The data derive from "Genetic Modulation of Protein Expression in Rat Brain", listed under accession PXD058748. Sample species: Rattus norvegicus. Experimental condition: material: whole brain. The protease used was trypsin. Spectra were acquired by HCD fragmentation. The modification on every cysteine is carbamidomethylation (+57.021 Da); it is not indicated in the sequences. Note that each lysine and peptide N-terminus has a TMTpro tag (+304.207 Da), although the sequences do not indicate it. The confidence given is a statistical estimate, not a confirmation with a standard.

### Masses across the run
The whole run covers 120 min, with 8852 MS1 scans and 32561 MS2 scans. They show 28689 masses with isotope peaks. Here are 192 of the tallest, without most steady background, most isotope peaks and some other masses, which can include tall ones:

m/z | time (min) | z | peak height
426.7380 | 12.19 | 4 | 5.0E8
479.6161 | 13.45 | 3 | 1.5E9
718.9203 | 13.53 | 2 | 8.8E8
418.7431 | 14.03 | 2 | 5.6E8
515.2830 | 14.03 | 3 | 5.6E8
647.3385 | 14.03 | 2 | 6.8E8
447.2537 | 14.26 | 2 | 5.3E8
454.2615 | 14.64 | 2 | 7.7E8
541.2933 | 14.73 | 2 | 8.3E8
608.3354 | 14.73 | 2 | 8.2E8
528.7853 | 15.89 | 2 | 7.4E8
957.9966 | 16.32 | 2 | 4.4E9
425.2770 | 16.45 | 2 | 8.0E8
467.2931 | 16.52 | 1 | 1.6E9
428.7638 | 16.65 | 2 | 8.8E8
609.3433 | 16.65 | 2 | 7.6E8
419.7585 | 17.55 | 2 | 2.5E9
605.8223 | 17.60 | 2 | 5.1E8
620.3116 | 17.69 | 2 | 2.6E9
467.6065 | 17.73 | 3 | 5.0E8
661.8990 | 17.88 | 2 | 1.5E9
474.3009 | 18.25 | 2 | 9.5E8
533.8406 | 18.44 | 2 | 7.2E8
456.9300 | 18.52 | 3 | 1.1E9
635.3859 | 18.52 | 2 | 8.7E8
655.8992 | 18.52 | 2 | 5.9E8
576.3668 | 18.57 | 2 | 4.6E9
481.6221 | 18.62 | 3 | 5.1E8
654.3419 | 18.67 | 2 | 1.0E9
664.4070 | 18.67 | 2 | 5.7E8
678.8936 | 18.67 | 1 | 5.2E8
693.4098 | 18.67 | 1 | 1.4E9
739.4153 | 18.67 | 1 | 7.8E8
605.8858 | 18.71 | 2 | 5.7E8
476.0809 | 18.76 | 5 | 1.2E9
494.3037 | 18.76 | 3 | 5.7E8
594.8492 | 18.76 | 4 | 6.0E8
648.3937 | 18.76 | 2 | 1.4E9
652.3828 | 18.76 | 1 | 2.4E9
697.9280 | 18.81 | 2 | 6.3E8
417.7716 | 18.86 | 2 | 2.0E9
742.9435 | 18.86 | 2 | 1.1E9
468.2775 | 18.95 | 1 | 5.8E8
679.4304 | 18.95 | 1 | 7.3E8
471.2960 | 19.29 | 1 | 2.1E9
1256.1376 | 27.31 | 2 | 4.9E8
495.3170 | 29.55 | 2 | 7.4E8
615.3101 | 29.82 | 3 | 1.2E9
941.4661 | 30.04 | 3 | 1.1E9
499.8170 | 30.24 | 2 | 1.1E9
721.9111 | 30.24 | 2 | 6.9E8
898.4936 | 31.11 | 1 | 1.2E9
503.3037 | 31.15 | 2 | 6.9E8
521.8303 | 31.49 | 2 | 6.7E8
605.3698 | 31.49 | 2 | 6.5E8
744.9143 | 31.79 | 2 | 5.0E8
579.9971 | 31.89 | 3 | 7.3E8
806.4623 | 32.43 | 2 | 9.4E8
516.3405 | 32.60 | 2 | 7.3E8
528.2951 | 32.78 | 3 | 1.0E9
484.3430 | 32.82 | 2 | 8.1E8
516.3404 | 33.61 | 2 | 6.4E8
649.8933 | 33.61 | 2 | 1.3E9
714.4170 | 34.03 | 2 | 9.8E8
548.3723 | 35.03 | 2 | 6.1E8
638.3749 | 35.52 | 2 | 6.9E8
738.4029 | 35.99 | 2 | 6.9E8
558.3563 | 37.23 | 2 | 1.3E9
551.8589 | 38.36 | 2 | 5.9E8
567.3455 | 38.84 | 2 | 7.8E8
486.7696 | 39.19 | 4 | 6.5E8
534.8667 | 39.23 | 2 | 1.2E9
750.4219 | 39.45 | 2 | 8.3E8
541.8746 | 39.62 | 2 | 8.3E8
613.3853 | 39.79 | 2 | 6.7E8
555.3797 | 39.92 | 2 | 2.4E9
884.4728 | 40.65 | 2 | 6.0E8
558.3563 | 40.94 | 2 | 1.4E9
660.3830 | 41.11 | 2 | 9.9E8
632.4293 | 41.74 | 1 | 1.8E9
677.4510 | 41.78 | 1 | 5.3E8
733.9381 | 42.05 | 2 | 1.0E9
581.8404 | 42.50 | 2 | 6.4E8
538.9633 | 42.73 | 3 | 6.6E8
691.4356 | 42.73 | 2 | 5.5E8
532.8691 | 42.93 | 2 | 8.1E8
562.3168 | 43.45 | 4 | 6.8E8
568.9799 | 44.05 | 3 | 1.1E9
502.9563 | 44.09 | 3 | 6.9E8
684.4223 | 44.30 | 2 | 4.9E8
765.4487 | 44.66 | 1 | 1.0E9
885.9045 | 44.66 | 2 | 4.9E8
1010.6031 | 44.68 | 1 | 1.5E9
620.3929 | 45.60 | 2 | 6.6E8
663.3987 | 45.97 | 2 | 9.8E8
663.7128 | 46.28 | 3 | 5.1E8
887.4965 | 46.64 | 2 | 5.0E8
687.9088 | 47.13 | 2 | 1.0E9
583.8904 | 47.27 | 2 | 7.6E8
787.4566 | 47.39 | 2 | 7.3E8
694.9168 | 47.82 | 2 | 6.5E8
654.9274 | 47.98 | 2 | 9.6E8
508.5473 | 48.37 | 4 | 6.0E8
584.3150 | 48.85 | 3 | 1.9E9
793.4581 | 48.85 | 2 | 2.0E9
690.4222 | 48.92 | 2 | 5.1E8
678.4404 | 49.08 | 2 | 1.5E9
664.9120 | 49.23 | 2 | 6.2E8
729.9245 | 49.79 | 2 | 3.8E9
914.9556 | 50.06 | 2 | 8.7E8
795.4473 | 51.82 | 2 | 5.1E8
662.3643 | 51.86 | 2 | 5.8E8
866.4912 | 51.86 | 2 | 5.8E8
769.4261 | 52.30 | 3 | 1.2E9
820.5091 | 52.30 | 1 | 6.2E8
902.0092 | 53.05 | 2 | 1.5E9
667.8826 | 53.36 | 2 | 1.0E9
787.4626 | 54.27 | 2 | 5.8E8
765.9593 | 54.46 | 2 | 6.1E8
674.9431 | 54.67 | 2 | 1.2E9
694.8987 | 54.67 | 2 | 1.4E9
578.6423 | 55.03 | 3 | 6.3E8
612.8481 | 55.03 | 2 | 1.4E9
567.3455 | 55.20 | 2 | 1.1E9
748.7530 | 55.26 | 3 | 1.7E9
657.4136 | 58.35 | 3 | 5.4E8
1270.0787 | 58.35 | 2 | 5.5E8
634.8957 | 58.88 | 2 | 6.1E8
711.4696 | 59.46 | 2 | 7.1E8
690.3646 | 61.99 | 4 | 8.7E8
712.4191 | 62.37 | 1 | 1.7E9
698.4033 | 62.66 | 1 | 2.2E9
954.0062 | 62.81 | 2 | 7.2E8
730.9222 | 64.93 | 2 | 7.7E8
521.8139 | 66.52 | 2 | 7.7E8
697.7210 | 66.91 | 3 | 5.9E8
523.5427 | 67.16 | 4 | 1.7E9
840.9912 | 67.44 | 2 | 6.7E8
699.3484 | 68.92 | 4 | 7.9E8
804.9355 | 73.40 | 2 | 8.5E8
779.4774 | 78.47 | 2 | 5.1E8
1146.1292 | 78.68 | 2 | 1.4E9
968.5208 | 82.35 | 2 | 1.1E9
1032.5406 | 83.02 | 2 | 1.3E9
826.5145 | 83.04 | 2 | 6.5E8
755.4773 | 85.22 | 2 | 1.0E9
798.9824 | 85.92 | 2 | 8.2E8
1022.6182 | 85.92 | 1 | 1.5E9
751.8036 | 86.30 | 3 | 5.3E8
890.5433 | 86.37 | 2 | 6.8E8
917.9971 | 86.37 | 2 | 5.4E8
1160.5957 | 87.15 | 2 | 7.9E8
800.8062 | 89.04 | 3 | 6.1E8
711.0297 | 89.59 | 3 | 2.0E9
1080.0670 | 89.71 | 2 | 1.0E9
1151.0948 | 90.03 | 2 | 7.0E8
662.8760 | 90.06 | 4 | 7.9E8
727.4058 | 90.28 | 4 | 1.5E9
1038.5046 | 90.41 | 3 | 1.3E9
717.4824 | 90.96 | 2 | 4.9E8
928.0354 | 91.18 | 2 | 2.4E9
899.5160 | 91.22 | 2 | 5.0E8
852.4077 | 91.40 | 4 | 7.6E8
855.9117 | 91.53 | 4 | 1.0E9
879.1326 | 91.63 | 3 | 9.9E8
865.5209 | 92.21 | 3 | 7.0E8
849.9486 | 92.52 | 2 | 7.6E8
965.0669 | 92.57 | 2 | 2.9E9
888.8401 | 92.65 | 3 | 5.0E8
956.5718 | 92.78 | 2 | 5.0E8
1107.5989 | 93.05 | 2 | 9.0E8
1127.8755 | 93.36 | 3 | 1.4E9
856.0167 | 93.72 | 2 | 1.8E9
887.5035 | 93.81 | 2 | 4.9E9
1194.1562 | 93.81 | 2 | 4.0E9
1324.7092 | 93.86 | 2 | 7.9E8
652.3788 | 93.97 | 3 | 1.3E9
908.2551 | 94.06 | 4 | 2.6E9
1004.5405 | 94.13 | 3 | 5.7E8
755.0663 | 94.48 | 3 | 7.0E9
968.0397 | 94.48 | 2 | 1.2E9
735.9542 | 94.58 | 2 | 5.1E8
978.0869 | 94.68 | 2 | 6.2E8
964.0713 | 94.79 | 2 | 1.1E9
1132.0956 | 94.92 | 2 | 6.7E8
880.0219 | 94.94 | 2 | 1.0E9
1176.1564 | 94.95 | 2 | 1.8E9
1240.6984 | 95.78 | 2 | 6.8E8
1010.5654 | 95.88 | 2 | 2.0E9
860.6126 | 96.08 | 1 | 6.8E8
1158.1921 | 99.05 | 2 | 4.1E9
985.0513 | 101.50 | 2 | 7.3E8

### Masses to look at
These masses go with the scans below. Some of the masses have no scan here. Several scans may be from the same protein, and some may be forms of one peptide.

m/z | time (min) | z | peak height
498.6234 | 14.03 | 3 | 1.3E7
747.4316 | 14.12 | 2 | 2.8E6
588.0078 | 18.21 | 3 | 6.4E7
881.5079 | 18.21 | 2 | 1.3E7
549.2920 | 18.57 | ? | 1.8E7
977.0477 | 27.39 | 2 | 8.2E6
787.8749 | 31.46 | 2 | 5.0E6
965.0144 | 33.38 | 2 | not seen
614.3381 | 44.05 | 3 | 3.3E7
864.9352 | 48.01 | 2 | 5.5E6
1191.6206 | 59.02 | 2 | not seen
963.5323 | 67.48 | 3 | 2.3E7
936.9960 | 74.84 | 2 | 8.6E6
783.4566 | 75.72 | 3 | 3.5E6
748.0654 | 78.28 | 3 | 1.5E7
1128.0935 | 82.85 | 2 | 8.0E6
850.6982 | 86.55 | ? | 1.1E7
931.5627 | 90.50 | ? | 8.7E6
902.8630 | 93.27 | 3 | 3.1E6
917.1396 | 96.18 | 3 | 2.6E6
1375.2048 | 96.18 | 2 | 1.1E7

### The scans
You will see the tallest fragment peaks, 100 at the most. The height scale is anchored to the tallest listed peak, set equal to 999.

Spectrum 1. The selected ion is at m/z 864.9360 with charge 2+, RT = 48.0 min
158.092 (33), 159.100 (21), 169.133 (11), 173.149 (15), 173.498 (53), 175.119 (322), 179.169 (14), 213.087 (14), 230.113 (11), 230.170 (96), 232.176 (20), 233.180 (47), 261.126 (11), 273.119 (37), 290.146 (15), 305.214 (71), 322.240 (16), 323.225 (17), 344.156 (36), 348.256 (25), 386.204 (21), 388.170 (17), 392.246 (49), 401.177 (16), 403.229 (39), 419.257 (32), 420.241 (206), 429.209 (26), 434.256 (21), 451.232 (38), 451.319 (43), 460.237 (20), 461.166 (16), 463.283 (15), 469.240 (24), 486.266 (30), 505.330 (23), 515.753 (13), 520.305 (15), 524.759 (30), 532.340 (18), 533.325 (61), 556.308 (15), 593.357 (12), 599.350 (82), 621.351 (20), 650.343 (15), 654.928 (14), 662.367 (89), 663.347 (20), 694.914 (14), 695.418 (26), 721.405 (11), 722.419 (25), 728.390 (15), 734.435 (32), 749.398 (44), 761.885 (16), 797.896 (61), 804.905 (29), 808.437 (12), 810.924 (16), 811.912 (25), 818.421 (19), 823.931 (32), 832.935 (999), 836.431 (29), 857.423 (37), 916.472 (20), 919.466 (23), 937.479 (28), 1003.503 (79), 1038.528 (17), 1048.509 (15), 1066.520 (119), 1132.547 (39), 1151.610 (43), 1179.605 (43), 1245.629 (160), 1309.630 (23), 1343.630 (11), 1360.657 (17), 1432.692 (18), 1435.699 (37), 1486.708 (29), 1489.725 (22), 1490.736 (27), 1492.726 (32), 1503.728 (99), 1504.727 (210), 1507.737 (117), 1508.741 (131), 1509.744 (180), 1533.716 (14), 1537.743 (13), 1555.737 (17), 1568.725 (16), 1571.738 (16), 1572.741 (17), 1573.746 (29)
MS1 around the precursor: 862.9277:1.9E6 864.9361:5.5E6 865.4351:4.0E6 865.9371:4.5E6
Annotation: 832.94 prec-CH4SO++ | 175.12 y1 | 420.24 b1 | 1245.63 y11-CH4SO | 1066.52 b7 | 662.37 b3 | 599.35 y5-CH4SO | 1003.50 y9-CH4SO | 305.21 whole tag | 533.33 b2 | 392.25 a1 | 749.40 b4 | 1179.61 b8 | 1151.61 a8 | 403.23 y3 | 1132.55 y10-CH4SO | 273.12 y2-NH3 | 158.09 y1-NH3 | 486.27 y4-CH4SO | 836.43 b5 | 937.48 b6 | 1309.63 y11 | 505.33 a2 | 919.47 b6-H2O | 386.20 y3-NH3 | 916.47 y8-CH4SO | 663.35 y5 | 818.42 b5-H2O | 1038.53 a7 | 728.39 y6-CH4SO | 1048.51 b7-H2O | 290.15 y2 | 808.44 a5 | 721.41 a4
Best candidate: DIESSTEIM[Oxidation]LDR
Estimated confidence: 99%
Protein: Diacylglycerol kinase beta (Dgkb, P49621)

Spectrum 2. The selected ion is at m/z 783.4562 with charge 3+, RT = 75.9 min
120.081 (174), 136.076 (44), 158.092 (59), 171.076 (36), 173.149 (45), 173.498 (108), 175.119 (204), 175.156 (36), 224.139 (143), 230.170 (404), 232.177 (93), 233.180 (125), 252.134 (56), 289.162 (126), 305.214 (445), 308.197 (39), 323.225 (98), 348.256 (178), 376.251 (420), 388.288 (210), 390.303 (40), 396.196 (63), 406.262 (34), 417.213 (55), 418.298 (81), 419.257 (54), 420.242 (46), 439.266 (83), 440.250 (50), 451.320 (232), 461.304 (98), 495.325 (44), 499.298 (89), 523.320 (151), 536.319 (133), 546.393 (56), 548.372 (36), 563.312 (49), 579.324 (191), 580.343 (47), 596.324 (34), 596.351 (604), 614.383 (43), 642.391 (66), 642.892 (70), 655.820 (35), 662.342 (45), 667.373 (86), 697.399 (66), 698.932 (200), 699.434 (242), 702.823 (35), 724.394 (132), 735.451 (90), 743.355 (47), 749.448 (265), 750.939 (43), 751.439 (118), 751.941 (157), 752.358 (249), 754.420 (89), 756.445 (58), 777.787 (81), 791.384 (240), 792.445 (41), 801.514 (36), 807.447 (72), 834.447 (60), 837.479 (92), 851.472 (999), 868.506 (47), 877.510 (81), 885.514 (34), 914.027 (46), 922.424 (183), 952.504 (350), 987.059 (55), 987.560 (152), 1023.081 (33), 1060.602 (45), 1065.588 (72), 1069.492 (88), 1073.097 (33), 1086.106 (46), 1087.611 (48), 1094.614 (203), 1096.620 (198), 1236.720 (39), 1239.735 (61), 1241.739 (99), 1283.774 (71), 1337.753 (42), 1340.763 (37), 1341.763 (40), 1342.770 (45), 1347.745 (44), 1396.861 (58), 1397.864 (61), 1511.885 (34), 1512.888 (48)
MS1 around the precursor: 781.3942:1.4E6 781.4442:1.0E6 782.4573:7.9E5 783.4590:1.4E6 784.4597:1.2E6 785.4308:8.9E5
Annotation: 851.47 y9 | 596.35 y6 | 305.21 whole tag | 376.25 b1 | 952.50 b7 | 749.45 b9++ | 699.43 y11++ isotope | 175.12 y1 | 698.93 y11++ | 579.32 y6-NH3 | 348.26 a1 | 120.08 Imm-F | 523.32 b2 | 724.39 b5 | 289.16 y3 | 837.48 b6 | 754.42 y8 | 499.30 y5 | 667.37 b4 | 777.79 prec-NH3+++ | 1065.59 b8 | 1283.77 y10 | 642.89 y10++ isotope | 642.39 y10++ | 697.40 y7 | 1397.86 y11 isotope | 834.45 y9-NH3 | 158.09 y1-NH3 | 756.45 y12++ | 1396.86 y11 | 546.39 int. IK | 987.06 y17++ | 1512.89 y12 isotope | 580.34 b3 | 495.33 a2 | 308.20 int. PPI | 1511.89 y12
Best candidate: AFGSGIDIKPGTPPIGGR
Estimated confidence: 99%
Protein: Proline-rich coiled-coil 2C (Prrc2c, A0ABK0LXS5)

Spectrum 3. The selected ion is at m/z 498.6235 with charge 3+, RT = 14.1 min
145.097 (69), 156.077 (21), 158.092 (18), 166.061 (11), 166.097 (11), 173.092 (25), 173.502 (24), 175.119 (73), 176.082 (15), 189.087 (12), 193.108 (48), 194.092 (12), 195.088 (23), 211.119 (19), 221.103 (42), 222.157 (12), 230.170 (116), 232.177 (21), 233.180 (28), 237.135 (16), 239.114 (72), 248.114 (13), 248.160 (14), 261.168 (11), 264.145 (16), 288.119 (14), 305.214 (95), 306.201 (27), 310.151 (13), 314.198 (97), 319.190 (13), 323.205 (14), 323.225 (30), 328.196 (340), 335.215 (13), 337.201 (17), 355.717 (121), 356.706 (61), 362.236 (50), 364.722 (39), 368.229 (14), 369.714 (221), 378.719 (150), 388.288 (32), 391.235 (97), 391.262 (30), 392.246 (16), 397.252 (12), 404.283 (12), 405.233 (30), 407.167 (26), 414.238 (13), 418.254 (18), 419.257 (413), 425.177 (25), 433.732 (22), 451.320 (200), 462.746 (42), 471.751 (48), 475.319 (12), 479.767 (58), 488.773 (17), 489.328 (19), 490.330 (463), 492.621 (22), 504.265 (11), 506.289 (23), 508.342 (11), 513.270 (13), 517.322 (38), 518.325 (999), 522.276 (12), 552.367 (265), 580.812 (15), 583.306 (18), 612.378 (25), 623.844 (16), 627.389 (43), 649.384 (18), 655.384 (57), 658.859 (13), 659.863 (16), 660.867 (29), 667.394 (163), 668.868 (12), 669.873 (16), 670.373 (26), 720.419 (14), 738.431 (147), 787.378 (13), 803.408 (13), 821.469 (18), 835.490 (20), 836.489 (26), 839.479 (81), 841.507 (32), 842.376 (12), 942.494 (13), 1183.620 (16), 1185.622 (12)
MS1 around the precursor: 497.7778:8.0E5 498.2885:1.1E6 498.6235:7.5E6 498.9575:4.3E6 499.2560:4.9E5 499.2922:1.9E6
Annotation: 518.33 b3 | 490.33 a3 | 419.26 b2 | 328.20 b4++ | 552.37 y2 | 451.32 y1 | 667.39 y3 | 378.72 b5++ | 738.43 y4 | 305.21 whole tag | 839.48 y5 | 239.11 int. HT | 145.10 int. TA-CO | 479.77 y6-H2O++ | 655.38 b4 | 362.24 b1 | 471.75 b7++ | 627.39 a4 | 221.10 int. HT-H2O | 462.75 b7-H2O++ | 391.26 a2 | 405.23 b6-H2O++ | 173.09 int. TA | 425.18 int. HTAD | 492.62 prec-H2O+++ | 211.12 int. HT-CO | 821.47 y5-H2O | 649.38 y3-H2O | 488.77 y6++ | 237.14 int. VH | 720.42 y4-H2O | 288.12 int. TAD | 414.24 b6++ | 310.15 int. HTA | 942.49 b7 | 319.19 b4-H2O++ | 513.27 b8-H2O++ | 522.28 b8++
Best candidate: GGVHTADTK
Estimated confidence: 99%
Protein: RNA 3'-terminal phosphate cyclase (Rtca, A0A8I6AF49)

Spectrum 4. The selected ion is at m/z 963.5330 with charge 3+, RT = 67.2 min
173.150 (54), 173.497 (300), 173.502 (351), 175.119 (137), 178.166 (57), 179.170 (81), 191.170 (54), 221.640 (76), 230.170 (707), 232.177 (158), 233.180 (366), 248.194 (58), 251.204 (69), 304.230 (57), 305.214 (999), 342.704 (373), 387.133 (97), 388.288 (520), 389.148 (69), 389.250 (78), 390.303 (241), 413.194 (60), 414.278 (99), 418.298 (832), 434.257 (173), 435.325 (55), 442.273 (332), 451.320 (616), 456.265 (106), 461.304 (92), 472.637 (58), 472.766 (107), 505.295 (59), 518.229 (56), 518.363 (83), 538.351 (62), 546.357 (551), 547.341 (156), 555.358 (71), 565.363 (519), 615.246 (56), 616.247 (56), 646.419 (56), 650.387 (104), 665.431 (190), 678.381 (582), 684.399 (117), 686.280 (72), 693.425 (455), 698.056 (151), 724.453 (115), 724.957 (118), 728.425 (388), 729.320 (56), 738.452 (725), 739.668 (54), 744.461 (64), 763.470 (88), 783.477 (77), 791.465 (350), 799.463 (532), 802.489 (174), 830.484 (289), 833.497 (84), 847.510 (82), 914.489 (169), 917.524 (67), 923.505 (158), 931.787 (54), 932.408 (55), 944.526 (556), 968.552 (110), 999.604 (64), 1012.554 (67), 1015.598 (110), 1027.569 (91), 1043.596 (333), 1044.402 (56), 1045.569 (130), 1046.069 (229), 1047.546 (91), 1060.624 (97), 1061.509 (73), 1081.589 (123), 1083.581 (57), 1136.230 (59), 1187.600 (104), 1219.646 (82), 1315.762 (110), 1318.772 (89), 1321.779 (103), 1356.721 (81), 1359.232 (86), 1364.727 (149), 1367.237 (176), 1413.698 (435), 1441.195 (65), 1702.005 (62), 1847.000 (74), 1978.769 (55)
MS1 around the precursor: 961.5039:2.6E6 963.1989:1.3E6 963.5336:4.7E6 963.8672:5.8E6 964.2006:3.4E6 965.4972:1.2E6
Annotation: 305.21 whole tag | 418.30 b1 | 738.45 b7++ | 451.32 y1 | 944.53 b5 | 546.36 b2 | 799.46 y4 | 565.36 y2 | 693.43 b3 | 1413.70 y9 | 728.43 y3 | 1043.60 b6 | 830.48 b4 | 390.30 a1 | 1046.07 b12++ isotope | 665.43 a3 | 802.49 a4 | 914.49 y5 | 923.51 y10++ | 1045.57 b12++ | 1015.60 a6 | 472.77 b5++ | 1187.60 y7 | 387.13 int. PEC | 1027.57 y6 | 518.36 a2 | 1219.65 b15++ | 783.48 int. HNVK | 686.28 int. PECLDA | 389.15 int. CLD | 1702.01 b9 | 413.19 int. QFH | 646.42 int. NVK | 615.25 int. PECLD
Best candidate: LQFHNVKPECLDAYNK
Estimated confidence: 99%
Protein: Glioblastoma amplified sequence (Nipsnap2, Q5RK08)

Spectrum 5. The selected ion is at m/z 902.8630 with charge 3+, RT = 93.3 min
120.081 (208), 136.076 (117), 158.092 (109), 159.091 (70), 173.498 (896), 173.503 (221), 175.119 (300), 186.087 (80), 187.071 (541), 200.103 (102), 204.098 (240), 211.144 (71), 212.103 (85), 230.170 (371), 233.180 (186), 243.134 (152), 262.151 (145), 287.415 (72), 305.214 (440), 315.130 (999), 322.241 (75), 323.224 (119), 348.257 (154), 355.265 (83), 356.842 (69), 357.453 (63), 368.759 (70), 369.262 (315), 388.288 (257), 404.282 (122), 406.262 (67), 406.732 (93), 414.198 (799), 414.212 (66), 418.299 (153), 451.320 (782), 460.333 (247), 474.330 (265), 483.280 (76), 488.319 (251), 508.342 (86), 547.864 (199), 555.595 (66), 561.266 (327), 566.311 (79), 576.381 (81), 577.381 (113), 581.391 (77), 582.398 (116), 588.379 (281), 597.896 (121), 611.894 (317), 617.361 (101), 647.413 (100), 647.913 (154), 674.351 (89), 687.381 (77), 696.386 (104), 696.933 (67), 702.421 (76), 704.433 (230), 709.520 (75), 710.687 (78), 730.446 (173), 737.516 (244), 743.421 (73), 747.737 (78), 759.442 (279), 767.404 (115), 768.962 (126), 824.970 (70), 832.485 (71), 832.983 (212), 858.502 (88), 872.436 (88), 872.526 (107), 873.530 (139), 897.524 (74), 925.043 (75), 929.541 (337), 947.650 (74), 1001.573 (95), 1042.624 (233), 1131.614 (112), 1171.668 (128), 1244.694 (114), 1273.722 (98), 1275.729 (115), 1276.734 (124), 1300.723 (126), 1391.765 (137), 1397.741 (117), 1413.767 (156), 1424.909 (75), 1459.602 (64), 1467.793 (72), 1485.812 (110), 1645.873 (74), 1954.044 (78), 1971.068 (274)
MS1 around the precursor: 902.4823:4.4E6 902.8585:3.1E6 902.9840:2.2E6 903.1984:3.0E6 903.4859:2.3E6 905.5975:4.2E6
Annotation: 305.21 whole tag | 929.54 y8 | 611.89 b5++ | 369.26 b1++ | 175.12 y1 | 474.33 b3++ | 488.32 y4 | 737.52 b1 | 1042.62 y9 | 704.43 b7++ | 832.98 b9++ | 120.08 Imm-F | 547.86 b4++ | 730.45 y6 | 1413.77 y12 | 647.91 b6++ isotope | 262.15 y2 | 1171.67 y10 | 158.09 y1-NH3 | 617.36 y5 | 647.41 b6++ | 858.50 y7 | 925.04 b11++ | 709.52 a1 | 947.65 b3
Best candidate: KPIFQANQELAQLELISR
Estimated confidence: 99%
Protein: Cyclin-dependent kinase 13 (Cdk13, A0A8I6AEX0)

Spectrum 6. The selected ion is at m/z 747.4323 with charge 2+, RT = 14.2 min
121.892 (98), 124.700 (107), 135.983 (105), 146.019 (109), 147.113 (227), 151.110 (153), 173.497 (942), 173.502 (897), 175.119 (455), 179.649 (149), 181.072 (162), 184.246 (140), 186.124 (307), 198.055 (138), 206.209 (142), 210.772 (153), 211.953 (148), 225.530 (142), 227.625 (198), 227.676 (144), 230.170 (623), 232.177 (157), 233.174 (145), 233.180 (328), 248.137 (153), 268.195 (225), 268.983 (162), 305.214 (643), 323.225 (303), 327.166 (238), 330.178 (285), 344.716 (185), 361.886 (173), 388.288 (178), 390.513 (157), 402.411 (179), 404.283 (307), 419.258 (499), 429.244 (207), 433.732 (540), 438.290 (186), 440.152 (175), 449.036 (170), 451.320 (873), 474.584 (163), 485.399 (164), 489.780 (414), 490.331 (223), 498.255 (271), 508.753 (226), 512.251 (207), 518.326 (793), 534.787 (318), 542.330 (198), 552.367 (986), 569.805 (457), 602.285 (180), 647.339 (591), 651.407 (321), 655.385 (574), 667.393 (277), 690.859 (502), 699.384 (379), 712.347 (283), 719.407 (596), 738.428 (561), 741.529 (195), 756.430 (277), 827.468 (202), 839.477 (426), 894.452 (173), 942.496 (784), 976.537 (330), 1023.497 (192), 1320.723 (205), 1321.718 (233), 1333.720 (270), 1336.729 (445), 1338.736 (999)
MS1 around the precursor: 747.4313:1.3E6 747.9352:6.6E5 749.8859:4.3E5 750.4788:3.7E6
Same neutral mass as scan 3, at another charge and at about the same time. Recurring here: scan 3's b3, b4, b7, y1, y2, y3, y4 and y5.
Annotation: 552.37 y2 | 451.32 y1 | 518.33 b3 | 942.50 b7 | 305.21 whole tag | 655.39 b4 | 738.43 y4 | 419.26 b2 | 839.48 y5 | 976.54 y6 | 756.43 b5 | 667.39 y3 | 490.33 a3 | 827.47 b6
Best candidate: GGVHTADTK
Estimated confidence: 99%
Protein: RNA 3'-terminal phosphate cyclase (Rtca, A0A8I6AF49)

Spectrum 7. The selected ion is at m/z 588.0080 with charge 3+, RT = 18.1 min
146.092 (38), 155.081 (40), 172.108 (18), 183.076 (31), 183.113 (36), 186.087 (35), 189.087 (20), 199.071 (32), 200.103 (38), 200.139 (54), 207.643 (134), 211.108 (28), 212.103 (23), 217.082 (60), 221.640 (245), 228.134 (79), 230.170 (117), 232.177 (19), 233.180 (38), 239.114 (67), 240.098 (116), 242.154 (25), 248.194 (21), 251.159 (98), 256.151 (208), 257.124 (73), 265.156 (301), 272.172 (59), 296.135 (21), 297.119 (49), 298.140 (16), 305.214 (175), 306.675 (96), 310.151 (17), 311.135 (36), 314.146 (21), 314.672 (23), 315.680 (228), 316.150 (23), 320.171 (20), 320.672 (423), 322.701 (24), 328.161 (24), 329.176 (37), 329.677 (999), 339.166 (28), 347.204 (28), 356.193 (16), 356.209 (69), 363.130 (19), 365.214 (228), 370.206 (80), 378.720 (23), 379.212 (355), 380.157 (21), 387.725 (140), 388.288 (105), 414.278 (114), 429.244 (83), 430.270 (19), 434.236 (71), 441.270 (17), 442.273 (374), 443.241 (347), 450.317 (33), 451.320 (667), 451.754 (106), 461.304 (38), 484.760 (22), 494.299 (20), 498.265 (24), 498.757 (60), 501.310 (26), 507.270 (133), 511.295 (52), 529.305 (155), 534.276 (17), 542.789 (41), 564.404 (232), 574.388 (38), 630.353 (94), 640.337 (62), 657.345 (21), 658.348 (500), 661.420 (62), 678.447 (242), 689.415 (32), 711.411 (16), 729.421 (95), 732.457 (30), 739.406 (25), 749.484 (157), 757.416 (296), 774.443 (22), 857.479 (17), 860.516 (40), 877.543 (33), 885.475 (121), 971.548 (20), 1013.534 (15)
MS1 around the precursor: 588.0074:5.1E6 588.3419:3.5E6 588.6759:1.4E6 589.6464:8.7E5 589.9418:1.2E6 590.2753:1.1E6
Annotation: 329.68 b3++ | 451.32 y1 | 658.35 b3 | 320.67 b3-H2O++ | 442.27 b1 | 379.21 b4++ | 443.24 b5++ | 265.16 b2++ | 757.42 b4 | 221.64 b1++ | 678.45 y3 | 564.40 y2 | 256.15 b2-H2O++ | 305.21 whole tag | 749.48 y4 | 529.31 b2 | 507.27 b6++ | 885.48 b5 | 414.28 a1 | 729.42 a4 | 630.35 a3 | 370.21 b4-H2O++ | 228.13 int. VQ | 257.12 int. QQ | 434.24 b5-H2O++ | 640.34 b3-H2O | 661.42 y3-NH3 | 217.08 int. SE | 498.76 b6-NH3++ | 200.14 int. VQ-CO | 511.30 b2-H2O | 542.79 b7++ | 860.52 y5-NH3 | 200.10 int. QA | 186.09 int. AN | 877.54 y5 | 199.07 int. SE-H2O | 732.46 y4-NH3 | 501.31 a2 | 739.41 b4-H2O | 328.16 int. QQA | 498.27 b6-H2O++ | 316.15 int. SEV | 314.15 int. QAN | 189.09 int. SE-CO | 172.11 int. QA-CO | 857.48 a5 | 534.28 b7-NH3++ | 298.14 int. SEV-H2O | 356.19 int. VQQ | 1013.53 b6
Best candidate: HSEVQQANLK
Estimated confidence: 99%
Protein: Coatomer subunit beta' (Copb2, O35142)

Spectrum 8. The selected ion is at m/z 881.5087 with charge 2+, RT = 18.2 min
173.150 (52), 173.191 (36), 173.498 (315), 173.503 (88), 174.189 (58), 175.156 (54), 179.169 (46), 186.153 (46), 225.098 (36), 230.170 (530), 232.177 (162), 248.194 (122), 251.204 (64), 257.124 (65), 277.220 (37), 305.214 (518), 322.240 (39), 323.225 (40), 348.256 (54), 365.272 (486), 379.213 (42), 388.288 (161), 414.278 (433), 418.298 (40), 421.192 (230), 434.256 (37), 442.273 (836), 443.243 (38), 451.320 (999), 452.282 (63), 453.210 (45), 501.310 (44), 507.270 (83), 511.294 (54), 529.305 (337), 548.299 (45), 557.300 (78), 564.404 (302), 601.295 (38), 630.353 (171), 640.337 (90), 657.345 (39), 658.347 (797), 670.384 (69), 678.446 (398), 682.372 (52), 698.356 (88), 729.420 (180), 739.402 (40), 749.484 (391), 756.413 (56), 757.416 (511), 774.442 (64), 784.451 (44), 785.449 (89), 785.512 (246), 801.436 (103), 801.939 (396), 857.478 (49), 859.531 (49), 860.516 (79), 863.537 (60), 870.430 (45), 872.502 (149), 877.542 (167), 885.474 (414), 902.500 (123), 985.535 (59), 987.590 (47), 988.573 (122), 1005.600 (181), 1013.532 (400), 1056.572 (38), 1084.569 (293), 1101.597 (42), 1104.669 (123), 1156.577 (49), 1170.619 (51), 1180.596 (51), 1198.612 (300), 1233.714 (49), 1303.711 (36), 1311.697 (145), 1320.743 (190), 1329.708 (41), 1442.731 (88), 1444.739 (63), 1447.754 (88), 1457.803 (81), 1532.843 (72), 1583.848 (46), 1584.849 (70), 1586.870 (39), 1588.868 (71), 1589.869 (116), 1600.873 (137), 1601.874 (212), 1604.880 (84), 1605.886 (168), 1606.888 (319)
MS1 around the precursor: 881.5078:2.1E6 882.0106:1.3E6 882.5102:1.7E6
Same neutral mass as scan 7, at another charge and at about the same time. The peaks in common include scan 7's b5++, b6, b6++, y1, y2, y3, y4 and y5.
Annotation: 451.32 y1 | 442.27 b1 | 658.35 b3 | 305.21 whole tag | 757.42 b4 | 414.28 a1 | 885.47 b5 | 1013.53 b6 | 678.45 y3 | 749.48 y4 | 529.31 b2 | 564.40 y2 | 1198.61 b8 | 1084.57 b7 | 1320.74 y9 | 1005.60 y6 | 729.42 a4 | 630.35 a3 | 877.54 y5 | 872.50 prec-H2O++ | 1311.70 b9 | 1104.67 y7 | 988.57 y6-NH3 | 640.34 b3-H2O | 507.27 b6++ | 860.52 y5-NH3 | 257.12 int. QQ | 985.54 a6 | 511.29 b2-H2O | 1170.62 a8 | 1180.60 b8-H2O | 1233.71 y8 | 857.48 a5 | 501.31 a2 | 739.40 b4-H2O | 1056.57 a7 | 443.24 b5++ | 1303.71 y9-NH3
Best candidate: HSEVQQANLK
Estimated confidence: 99%
Protein: Coatomer subunit beta' (Copb2, O35142)

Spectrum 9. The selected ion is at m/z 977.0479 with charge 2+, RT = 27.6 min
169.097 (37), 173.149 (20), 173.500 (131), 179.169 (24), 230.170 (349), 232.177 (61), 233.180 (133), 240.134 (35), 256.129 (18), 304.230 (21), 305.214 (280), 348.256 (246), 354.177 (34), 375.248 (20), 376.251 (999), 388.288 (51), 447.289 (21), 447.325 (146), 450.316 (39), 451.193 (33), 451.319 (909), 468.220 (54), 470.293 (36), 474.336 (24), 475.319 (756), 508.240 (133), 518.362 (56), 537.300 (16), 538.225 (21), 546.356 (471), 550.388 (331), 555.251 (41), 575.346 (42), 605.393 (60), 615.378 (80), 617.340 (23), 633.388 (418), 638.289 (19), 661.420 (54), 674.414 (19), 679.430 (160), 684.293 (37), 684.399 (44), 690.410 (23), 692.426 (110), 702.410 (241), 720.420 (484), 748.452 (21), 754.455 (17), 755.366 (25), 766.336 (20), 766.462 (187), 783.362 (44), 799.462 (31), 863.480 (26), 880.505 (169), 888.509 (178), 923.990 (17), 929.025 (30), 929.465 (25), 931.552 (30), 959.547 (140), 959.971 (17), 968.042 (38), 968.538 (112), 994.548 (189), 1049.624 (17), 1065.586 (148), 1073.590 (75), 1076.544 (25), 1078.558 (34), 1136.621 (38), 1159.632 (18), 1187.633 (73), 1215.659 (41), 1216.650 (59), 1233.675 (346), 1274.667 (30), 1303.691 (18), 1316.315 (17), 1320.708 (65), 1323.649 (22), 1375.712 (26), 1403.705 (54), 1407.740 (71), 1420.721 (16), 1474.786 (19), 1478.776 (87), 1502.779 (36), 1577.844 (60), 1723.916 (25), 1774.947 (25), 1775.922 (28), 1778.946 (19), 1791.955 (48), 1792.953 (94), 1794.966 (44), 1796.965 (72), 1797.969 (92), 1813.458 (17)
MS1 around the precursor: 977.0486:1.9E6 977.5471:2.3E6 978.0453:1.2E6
Annotation: 376.25 b1 | 451.32 y1 | 475.32 b2 | 720.42 b5 | 546.36 b3 | 633.39 b4 | 1233.68 y9 | 550.39 y2 | 305.21 whole tag | 348.26 a1 | 702.41 b5-H2O | 994.55 y6 | 766.46 y4 | 888.51 b7 | 880.51 y5 | 679.43 y3 | 1065.59 y7 | 447.33 a2 | 959.55 b8 | 968.54 prec-NH3++ | 692.43 a5 | 1478.78 y12 | 615.38 b4-H2O | 1073.59 b9 | 1187.63 b10 | 1407.74 y11 | 1320.71 y10 | 1577.84 y13 | 605.39 a4 | 1216.65 y9-NH3 | 518.36 a3 | 1403.71 b12 | 661.42 y3-H2O | 468.22 int. PAANN | 555.25 int. PAANNS | 1215.66 y9-H2O | 968.04 prec-H2O++ | 1136.62 y8 | 169.10 int. PA | 1502.78 b13 | 240.13 int. PAA | 354.18 int. PAAN | 799.46 b6-H2O | 931.55 a8 | 1274.67 b11 | 863.48 y5-NH3 | 1375.71 a12 | 617.34 y9++ | 748.45 y4-H2O | 1474.79 a13 | 1159.63 a10 | 256.13 int. SPA | 1303.69 y10-NH3
Best candidate: AVASSPAANNSEVK
Estimated confidence: 99%
Protein: Calmodulin regulated spectrin-associated protein family, member 3 (Camsap3, A0A8I6AHT4)

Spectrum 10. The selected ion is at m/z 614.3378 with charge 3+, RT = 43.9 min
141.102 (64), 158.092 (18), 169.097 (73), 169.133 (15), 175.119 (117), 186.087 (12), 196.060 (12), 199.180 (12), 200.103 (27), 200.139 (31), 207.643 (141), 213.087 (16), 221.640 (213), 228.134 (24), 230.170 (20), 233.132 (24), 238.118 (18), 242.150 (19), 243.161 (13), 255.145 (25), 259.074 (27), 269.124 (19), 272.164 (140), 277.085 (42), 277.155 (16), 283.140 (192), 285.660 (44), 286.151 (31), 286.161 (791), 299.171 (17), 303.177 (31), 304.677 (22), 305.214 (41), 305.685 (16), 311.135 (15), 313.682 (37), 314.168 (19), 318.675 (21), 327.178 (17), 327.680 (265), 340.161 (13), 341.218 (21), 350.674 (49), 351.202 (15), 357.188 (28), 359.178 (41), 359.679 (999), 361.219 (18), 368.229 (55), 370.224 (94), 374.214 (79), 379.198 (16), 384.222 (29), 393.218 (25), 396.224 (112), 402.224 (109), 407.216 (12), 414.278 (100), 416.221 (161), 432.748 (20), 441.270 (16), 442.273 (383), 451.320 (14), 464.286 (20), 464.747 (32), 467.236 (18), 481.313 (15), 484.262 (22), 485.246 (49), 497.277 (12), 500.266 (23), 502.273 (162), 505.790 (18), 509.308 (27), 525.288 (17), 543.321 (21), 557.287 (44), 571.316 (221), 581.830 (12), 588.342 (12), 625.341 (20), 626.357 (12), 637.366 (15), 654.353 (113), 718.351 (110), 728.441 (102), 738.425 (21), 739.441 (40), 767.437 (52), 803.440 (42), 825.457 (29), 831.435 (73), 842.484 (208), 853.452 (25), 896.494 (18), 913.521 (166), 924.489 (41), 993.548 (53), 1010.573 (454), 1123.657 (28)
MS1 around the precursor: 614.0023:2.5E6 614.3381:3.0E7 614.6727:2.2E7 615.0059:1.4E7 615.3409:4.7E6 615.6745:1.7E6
Annotation: 359.68 b3++ | 286.16 b2++ | 1010.57 y9 | 442.27 b1 | 571.32 b2 | 221.64 b1++ | 842.48 y7 | 283.14 int. PAN | 913.52 y8 | 502.27 y4 | 416.22 b4++ | 175.12 y1 | 654.35 b3-CH4SO | 396.22 int. LPAN | 718.35 b3 | 728.44 y6 | 414.28 a1 | 374.21 y3 | 169.10 int. PA | 831.44 b4 | 141.10 int. PA-CO | 993.55 y9-NH3 | 767.44 b4-CH4SO | 485.25 y4-NH3 | 350.67 b3-H2O++ | 557.29 b7++ | 277.09 int. EM[Oxidation] | 803.44 a4 | 305.21 whole tag | 464.75 b5++ | 286.15 y2-NH3 | 200.14 int. NL-CO | 303.18 y2 | 825.46 y7-NH3 | 357.19 y3-NH3 | 1123.66 y10 | 259.07 int. EM[Oxidation]-H2O | 509.31 int. PANLI | 200.10 int. QA | 228.13 int. NL | 500.27 b6++ | 484.26 y4-H2O | 543.32 a2 | 341.22 int. NLI | 242.15 int. IQ | 158.09 y1-NH3 | 896.49 y8-NH3 | 505.79 y9++ | 299.17 int. ANL | 277.16 b2-H2O++ | 637.37 int. PANLIQ | 186.09 int. AN | 407.22 b4-H2O++ | 497.28 y9-NH3++
Best candidate: HEM[Oxidation]LPANLIQAQR
Estimated confidence: 99%
Protein: 6-phosphogluconate dehydrogenase, decarboxylating (Pgd, P85968)

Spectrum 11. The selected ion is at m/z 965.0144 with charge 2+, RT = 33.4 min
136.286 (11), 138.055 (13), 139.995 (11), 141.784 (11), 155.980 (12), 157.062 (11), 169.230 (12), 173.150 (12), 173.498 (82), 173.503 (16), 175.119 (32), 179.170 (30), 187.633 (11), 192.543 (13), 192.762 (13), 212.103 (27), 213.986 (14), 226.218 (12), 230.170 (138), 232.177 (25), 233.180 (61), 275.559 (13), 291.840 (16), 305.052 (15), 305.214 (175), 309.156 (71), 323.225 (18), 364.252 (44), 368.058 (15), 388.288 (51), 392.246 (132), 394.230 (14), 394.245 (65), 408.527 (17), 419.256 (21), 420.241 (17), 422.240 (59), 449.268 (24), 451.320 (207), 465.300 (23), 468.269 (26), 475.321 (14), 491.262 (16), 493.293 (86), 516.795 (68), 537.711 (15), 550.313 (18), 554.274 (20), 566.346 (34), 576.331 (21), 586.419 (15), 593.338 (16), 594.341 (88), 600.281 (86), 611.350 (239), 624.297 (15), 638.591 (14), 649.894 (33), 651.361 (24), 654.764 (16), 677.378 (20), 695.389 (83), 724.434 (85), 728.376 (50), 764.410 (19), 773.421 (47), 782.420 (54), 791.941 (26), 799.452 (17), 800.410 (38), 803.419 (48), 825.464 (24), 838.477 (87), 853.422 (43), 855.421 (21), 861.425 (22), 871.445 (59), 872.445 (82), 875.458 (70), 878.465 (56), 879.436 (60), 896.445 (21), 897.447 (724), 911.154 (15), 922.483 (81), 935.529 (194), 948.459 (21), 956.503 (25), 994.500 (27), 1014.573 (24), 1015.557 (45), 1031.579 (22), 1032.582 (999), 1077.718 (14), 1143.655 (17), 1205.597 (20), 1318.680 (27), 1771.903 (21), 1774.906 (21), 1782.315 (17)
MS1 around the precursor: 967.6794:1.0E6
Annotation: 1032.58 y6 | 897.45 b6 | 611.35 y2 | 451.32 y1 | 935.53 y5 | 305.21 whole tag | 392.25 b1 | 594.34 b3 | 838.48 y4 | 493.29 b2 | 724.43 y3 | 695.39 b4 | 309.16 int. PPN | 516.80 y6++ | 879.44 b6-H2O | 422.24 int. PPNI | 782.42 b5 | 1015.56 y6-NH3 | 364.25 a1 | 566.35 a3 | 212.10 int. PN | 1318.68 b10 | 994.50 b7 | 956.50 prec-NH3++ | 465.30 a2 | 576.33 b3-H2O | 1205.60 b9 | 677.38 b4-H2O | 764.41 b5-H2O | 593.34 y2-H2O
Best candidate: STTTSDPPNICK
Estimated confidence: 99%
Protein: Proline-rich coiled-coil 2C (Prrc2c, A0ABK0LXS5)

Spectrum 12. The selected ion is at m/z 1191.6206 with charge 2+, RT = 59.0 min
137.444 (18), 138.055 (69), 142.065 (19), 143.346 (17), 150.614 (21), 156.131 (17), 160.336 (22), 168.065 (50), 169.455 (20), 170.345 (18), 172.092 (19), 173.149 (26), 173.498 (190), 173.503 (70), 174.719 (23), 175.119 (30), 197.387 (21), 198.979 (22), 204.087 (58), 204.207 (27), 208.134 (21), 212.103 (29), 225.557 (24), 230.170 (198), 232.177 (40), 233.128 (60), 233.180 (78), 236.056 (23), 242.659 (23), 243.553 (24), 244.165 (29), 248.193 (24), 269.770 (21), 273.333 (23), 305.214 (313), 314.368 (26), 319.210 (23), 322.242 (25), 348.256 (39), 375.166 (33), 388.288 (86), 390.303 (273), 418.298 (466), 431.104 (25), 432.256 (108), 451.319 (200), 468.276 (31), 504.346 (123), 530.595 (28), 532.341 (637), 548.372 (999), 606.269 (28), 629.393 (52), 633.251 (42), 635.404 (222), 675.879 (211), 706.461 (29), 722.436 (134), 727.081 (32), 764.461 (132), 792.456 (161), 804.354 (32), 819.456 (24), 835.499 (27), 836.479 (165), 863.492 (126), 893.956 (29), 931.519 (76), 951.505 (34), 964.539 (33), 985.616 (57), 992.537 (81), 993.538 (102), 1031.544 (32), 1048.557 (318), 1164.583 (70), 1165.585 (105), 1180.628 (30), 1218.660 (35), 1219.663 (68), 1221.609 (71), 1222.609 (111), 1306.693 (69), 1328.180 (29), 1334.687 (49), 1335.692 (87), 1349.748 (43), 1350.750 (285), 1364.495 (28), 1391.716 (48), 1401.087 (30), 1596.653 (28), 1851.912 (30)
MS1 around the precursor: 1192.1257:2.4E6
Annotation: 548.37 y2 | 532.34 b2 | 418.30 b1 | 1048.56 y7 | 305.21 whole tag | 390.30 a1 | 635.40 y3 | 451.32 y1 | 836.48 y5 | 792.46 b4 | 722.44 y4 | 764.46 a4 | 863.49 b5 | 504.35 a2 | 992.54 b6 | 1221.61 b9 | 1164.58 b8 | 1306.69 a10 | 629.39 b3 | 1334.69 b10 | 633.25 int. PYAEGD | 1218.66 y9 | 951.51 y6 | 375.17 int. NPY | 964.54 a6 | 1031.54 b7-H2O | 212.10 int. NP | 835.50 a5 | 819.46 y5-NH3
Best candidate: LNPYAEGDGLPDNSSPK
Estimated confidence: 99%
Protein: Plexin domain containing 1 (Plxdc1, D3ZEE4)

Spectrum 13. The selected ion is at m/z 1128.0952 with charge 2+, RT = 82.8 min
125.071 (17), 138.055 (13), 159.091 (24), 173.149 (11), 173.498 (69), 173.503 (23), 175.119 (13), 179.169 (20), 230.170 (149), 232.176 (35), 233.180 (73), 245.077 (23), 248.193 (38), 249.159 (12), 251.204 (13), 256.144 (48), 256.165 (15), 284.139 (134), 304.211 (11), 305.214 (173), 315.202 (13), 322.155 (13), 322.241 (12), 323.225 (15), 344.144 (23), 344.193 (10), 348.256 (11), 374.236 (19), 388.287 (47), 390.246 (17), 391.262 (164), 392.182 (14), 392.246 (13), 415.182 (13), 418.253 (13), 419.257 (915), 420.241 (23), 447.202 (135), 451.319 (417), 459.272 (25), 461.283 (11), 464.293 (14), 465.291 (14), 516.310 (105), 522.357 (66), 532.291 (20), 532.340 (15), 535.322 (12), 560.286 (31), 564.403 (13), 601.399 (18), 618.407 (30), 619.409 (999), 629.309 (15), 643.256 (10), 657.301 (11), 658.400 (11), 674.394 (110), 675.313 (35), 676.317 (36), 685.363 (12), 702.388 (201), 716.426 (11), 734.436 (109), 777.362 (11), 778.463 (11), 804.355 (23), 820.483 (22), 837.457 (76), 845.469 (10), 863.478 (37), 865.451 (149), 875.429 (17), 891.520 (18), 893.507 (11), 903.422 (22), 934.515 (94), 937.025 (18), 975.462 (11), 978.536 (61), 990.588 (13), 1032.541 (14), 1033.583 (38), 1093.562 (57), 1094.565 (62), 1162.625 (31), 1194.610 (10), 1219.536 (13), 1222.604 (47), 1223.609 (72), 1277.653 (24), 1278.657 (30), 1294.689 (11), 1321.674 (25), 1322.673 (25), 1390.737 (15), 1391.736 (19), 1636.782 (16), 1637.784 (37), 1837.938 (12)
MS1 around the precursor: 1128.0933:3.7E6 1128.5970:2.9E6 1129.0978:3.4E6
Annotation: 619.41 y3 | 419.26 b1 | 451.32 y1 | 702.39 b3 | 305.21 whole tag | 391.26 a1 | 865.45 b4 | 447.20 int. PWY | 284.14 int. PW | 674.39 a3 | 734.44 y4 | 516.31 b2 | 934.52 y6 | 837.46 a4 | 522.36 y2 | 1094.57 b6 isotope | 978.54 b5 | 1093.56 b6 | 256.14 int. PW-CO | 1222.60 b7 | 1033.58 y7 | 863.48 y5 | 675.31 int. PWYID | 560.29 int. PWYI | 1162.63 y8 | 1278.66 y9 isotope | 1321.67 b8 | 1322.67 b8 isotope | 1277.65 y9 | 159.09 Imm-W | 804.36 int. PWYIDE | 344.14 int. DEV | 245.08 int. DE | 1391.74 y10 isotope | 601.40 y3-H2O | 1636.78 b11 | 1390.74 y10 | 392.18 int. YID | 415.18 int. DEVA | 685.36 b3-NH3 | 716.43 y4-H2O | 845.47 y5-H2O | 1194.61 a7
Best candidate: NPWYIDEVAEDPAK
Estimated confidence: 99%
Protein: Ubiquitin carboxyl-terminal hydrolase CYLD (Cyld, Q66H62)

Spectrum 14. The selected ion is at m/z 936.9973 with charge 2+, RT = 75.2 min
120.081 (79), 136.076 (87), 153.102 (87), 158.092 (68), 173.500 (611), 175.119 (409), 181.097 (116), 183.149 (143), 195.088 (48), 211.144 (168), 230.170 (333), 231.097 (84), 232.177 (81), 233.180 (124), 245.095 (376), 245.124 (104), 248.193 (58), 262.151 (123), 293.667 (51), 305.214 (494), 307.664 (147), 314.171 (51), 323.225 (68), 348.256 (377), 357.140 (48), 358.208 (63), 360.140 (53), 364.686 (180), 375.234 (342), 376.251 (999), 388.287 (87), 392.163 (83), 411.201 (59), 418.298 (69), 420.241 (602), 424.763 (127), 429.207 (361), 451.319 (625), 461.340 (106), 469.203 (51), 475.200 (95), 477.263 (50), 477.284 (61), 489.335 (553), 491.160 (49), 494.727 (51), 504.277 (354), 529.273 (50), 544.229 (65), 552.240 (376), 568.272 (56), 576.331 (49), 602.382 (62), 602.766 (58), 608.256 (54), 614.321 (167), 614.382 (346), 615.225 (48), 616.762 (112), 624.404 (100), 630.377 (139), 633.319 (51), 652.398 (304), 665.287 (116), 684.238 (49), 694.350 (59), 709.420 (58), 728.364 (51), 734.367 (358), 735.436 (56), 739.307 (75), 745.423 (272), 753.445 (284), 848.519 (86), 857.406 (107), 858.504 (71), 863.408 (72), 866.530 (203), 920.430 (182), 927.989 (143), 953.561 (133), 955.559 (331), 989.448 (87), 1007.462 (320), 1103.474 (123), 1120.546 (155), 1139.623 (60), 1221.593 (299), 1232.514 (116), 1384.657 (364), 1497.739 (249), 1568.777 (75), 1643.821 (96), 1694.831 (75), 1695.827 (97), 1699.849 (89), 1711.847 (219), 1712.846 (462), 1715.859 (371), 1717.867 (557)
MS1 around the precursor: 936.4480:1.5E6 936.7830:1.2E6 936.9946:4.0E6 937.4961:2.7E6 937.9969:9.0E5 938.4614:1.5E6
Annotation: 376.25 b1 | 489.34 b2 | 305.21 whole tag | 175.12 y1 | 348.26 a1 | 1384.66 y12 | 734.37 y6 | 504.28 y4 | 375.23 y3 | 1007.46 y9 | 652.40 b3 | 1221.59 y11 | 753.45 b4 | 1497.74 y13 | 866.53 b5 | 920.43 y8 | 1120.55 y10 | 927.99 prec-H2O++ | 953.56 b6 | 262.15 y2 | 461.34 a2 | 245.12 y2-NH3 | 624.40 a3 | 136.08 Imm-Y | 989.45 y9-H2O | 848.52 b5-H2O | 863.41 y7 | 158.09 y1-NH3 | 358.21 y3-NH3 | 1139.62 b8 | 735.44 b4-H2O | 360.14 int. ETE | 633.32 y5
Best candidate: ALYTLSGETEELSR
Estimated confidence: 99%
Protein: Calmodulin regulated spectrin-associated protein family, member 3 (Camsap3, A0A8I6AHT4)

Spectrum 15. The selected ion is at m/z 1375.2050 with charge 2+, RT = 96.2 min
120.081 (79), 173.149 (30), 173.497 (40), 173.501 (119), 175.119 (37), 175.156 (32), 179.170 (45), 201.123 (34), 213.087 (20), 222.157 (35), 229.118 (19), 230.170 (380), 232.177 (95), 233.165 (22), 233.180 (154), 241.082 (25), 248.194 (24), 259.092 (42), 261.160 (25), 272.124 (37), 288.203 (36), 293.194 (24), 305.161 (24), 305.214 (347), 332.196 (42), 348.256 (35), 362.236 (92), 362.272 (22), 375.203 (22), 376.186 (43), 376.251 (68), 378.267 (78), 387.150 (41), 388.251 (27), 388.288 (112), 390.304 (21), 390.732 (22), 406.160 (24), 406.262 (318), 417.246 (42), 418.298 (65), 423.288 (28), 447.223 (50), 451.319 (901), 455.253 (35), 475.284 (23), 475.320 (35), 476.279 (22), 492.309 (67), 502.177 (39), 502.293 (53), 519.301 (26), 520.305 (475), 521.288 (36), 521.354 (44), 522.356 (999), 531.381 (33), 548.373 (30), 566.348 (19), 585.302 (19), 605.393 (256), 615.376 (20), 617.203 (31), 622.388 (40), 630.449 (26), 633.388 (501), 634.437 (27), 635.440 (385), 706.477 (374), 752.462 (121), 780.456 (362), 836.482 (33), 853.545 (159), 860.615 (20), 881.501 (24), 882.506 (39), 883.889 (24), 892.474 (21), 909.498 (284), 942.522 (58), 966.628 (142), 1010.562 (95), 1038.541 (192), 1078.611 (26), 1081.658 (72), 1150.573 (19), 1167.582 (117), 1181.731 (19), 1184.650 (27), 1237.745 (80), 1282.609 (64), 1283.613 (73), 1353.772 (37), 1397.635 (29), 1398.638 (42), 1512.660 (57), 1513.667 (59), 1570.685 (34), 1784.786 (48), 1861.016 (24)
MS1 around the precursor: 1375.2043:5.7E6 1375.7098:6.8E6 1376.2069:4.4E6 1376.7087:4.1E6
Annotation: 522.36 y2 | 451.32 y1 | 633.39 b3 | 520.31 b2 | 635.44 y3 | 706.48 y4 | 780.46 b4 | 305.21 whole tag | 406.26 b1 | 909.50 b5 | 605.39 a3 | 1038.54 b6 | 853.55 y5 | 966.63 y6 | 752.46 a4 | 1167.58 b7 | 1237.75 y9 | 120.08 Imm-F | 378.27 a1 | 1283.61 b8 isotope | 1081.66 y7 | 492.31 a2 | 1282.61 b8 | 1513.67 b10 isotope | 1512.66 b10 | 502.29 b2-H2O | 447.22 int. DLFA | 376.19 int. DLF | 332.20 int. LFA | 259.09 int. EE | 1398.64 b9 isotope | 387.15 int. DDGV | 272.12 int. DGV | 201.12 int. DL-CO | 1397.64 b9 | 241.08 int. EE-H2O | 261.16 int. LF | 406.16 int. FEE | 881.50 a5 | 375.20 int. NLF | 233.17 int. LF-CO | 892.47 b5-NH3 | 615.38 b3-H2O | 229.12 int. DL
Best candidate: TNLFEEEDDDGVDLFAIAK
Estimated confidence: 99%
Protein: WASH complex subunit 2 (Washc2, Q80X08)

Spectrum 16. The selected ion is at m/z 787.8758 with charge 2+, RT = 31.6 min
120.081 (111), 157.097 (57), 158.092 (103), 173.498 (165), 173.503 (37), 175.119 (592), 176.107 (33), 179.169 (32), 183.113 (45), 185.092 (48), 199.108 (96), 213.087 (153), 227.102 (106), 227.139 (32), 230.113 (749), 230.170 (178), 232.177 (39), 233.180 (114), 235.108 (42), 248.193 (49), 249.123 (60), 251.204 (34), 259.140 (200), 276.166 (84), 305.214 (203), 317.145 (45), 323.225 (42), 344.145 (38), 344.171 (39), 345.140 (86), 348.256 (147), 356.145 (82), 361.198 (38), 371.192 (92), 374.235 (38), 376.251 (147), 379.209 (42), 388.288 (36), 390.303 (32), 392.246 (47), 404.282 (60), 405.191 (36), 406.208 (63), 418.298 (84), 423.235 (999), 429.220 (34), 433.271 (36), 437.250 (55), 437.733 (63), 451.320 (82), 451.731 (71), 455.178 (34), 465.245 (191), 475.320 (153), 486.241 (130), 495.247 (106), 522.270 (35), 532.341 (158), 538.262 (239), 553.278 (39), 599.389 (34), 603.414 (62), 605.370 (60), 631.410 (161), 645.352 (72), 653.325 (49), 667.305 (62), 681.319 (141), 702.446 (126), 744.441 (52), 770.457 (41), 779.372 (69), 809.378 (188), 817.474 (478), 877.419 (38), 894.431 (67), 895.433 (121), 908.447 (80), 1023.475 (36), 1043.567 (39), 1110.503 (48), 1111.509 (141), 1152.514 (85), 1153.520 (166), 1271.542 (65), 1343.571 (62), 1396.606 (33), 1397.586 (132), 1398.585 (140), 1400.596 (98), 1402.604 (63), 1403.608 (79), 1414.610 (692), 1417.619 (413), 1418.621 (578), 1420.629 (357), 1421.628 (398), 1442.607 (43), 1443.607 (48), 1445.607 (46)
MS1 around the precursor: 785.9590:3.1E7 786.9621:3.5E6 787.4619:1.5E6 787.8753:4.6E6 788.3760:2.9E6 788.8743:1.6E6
Annotation: 423.24 y3 | 175.12 y1 | 538.26 y4 | 305.21 whole tag | 259.14 y2-NH3 | 465.25 b1 | 809.38 b4 | 681.32 b3 | 120.08 Imm-F | 158.09 y1-NH3 | 345.14 int. SEQ | 1152.51 b7 | 276.17 y2 | 908.45 b5 | 894.43 y7 | 406.21 y3-NH3 | 667.31 y5 | 437.25 a1 | 653.33 a3 | 1110.50 y9 | 344.15 int. VED | 1023.48 y8
Best candidate: CSEQVEDFTR
Estimated confidence: 99%
Protein: C-x(9)-C motif containing 1 (Cmc1, D3ZTN2)

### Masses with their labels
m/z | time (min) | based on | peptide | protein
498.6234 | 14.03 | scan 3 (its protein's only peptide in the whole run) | GGVHTADTK | Rtca (rests on one peptide)
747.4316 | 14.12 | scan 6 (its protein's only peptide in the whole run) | GGVHTADTK | Rtca (rests on one peptide)
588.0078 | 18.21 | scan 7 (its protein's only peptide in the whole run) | HSEVQQANLK | Copb2 (rests on one peptide)
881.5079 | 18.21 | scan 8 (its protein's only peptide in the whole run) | HSEVQQANLK | Copb2 (rests on one peptide)
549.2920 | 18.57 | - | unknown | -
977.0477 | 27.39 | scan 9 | AVASSPAANNSEVK | Camsap3
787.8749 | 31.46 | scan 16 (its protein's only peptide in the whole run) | CSEQVEDFTR | Cmc1 (rests on one peptide)
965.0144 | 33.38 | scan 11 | STTTSDPPNICK | Prrc2c
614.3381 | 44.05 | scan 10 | HEM[Oxidation]LPANLIQAQR | Pgd
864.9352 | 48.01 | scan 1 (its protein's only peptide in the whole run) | DIESSTEIM[Oxidation]LDR | Dgkb (rests on one peptide)
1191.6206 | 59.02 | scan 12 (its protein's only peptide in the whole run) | LNPYAEGDGLPDNSSPK | Plxdc1 (rests on one peptide)
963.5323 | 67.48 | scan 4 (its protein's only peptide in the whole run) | LQFHNVKPECLDAYNK | Nipsnap2 (rests on one peptide)
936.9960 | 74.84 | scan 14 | ALYTLSGETEELSR | Camsap3
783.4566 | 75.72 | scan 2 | AFGSGIDIKPGTPPIGGR | Prrc2c
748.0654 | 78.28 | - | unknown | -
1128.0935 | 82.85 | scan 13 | NPWYIDEVAEDPAK | Cyld
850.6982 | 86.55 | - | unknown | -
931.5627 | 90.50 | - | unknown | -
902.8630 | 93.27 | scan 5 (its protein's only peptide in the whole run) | KPIFQANQELAQLELISR | Cdk13 (rests on one peptide)
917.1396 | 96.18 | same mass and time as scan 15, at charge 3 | TNLFEEEDDDGVDLFAIAK | Washc2
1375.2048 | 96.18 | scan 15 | TNLFEEEDDDGVDLFAIAK | Washc2

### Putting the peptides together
- Scans 2 and 11: 2 peptides of Proline-rich coiled-coil 2C (Prrc2c, A0ABK0LXS5). These scans cover residues 2294-2305 and 2631-2648 of its 2864 residues.
- Scans 9 and 14: 2 peptides of Calmodulin regulated spectrin-associated protein family, member 3 (Camsap3, A0A8I6AHT4). These scans cover residues 580-593 and 1203-1216 of its 1281 residues.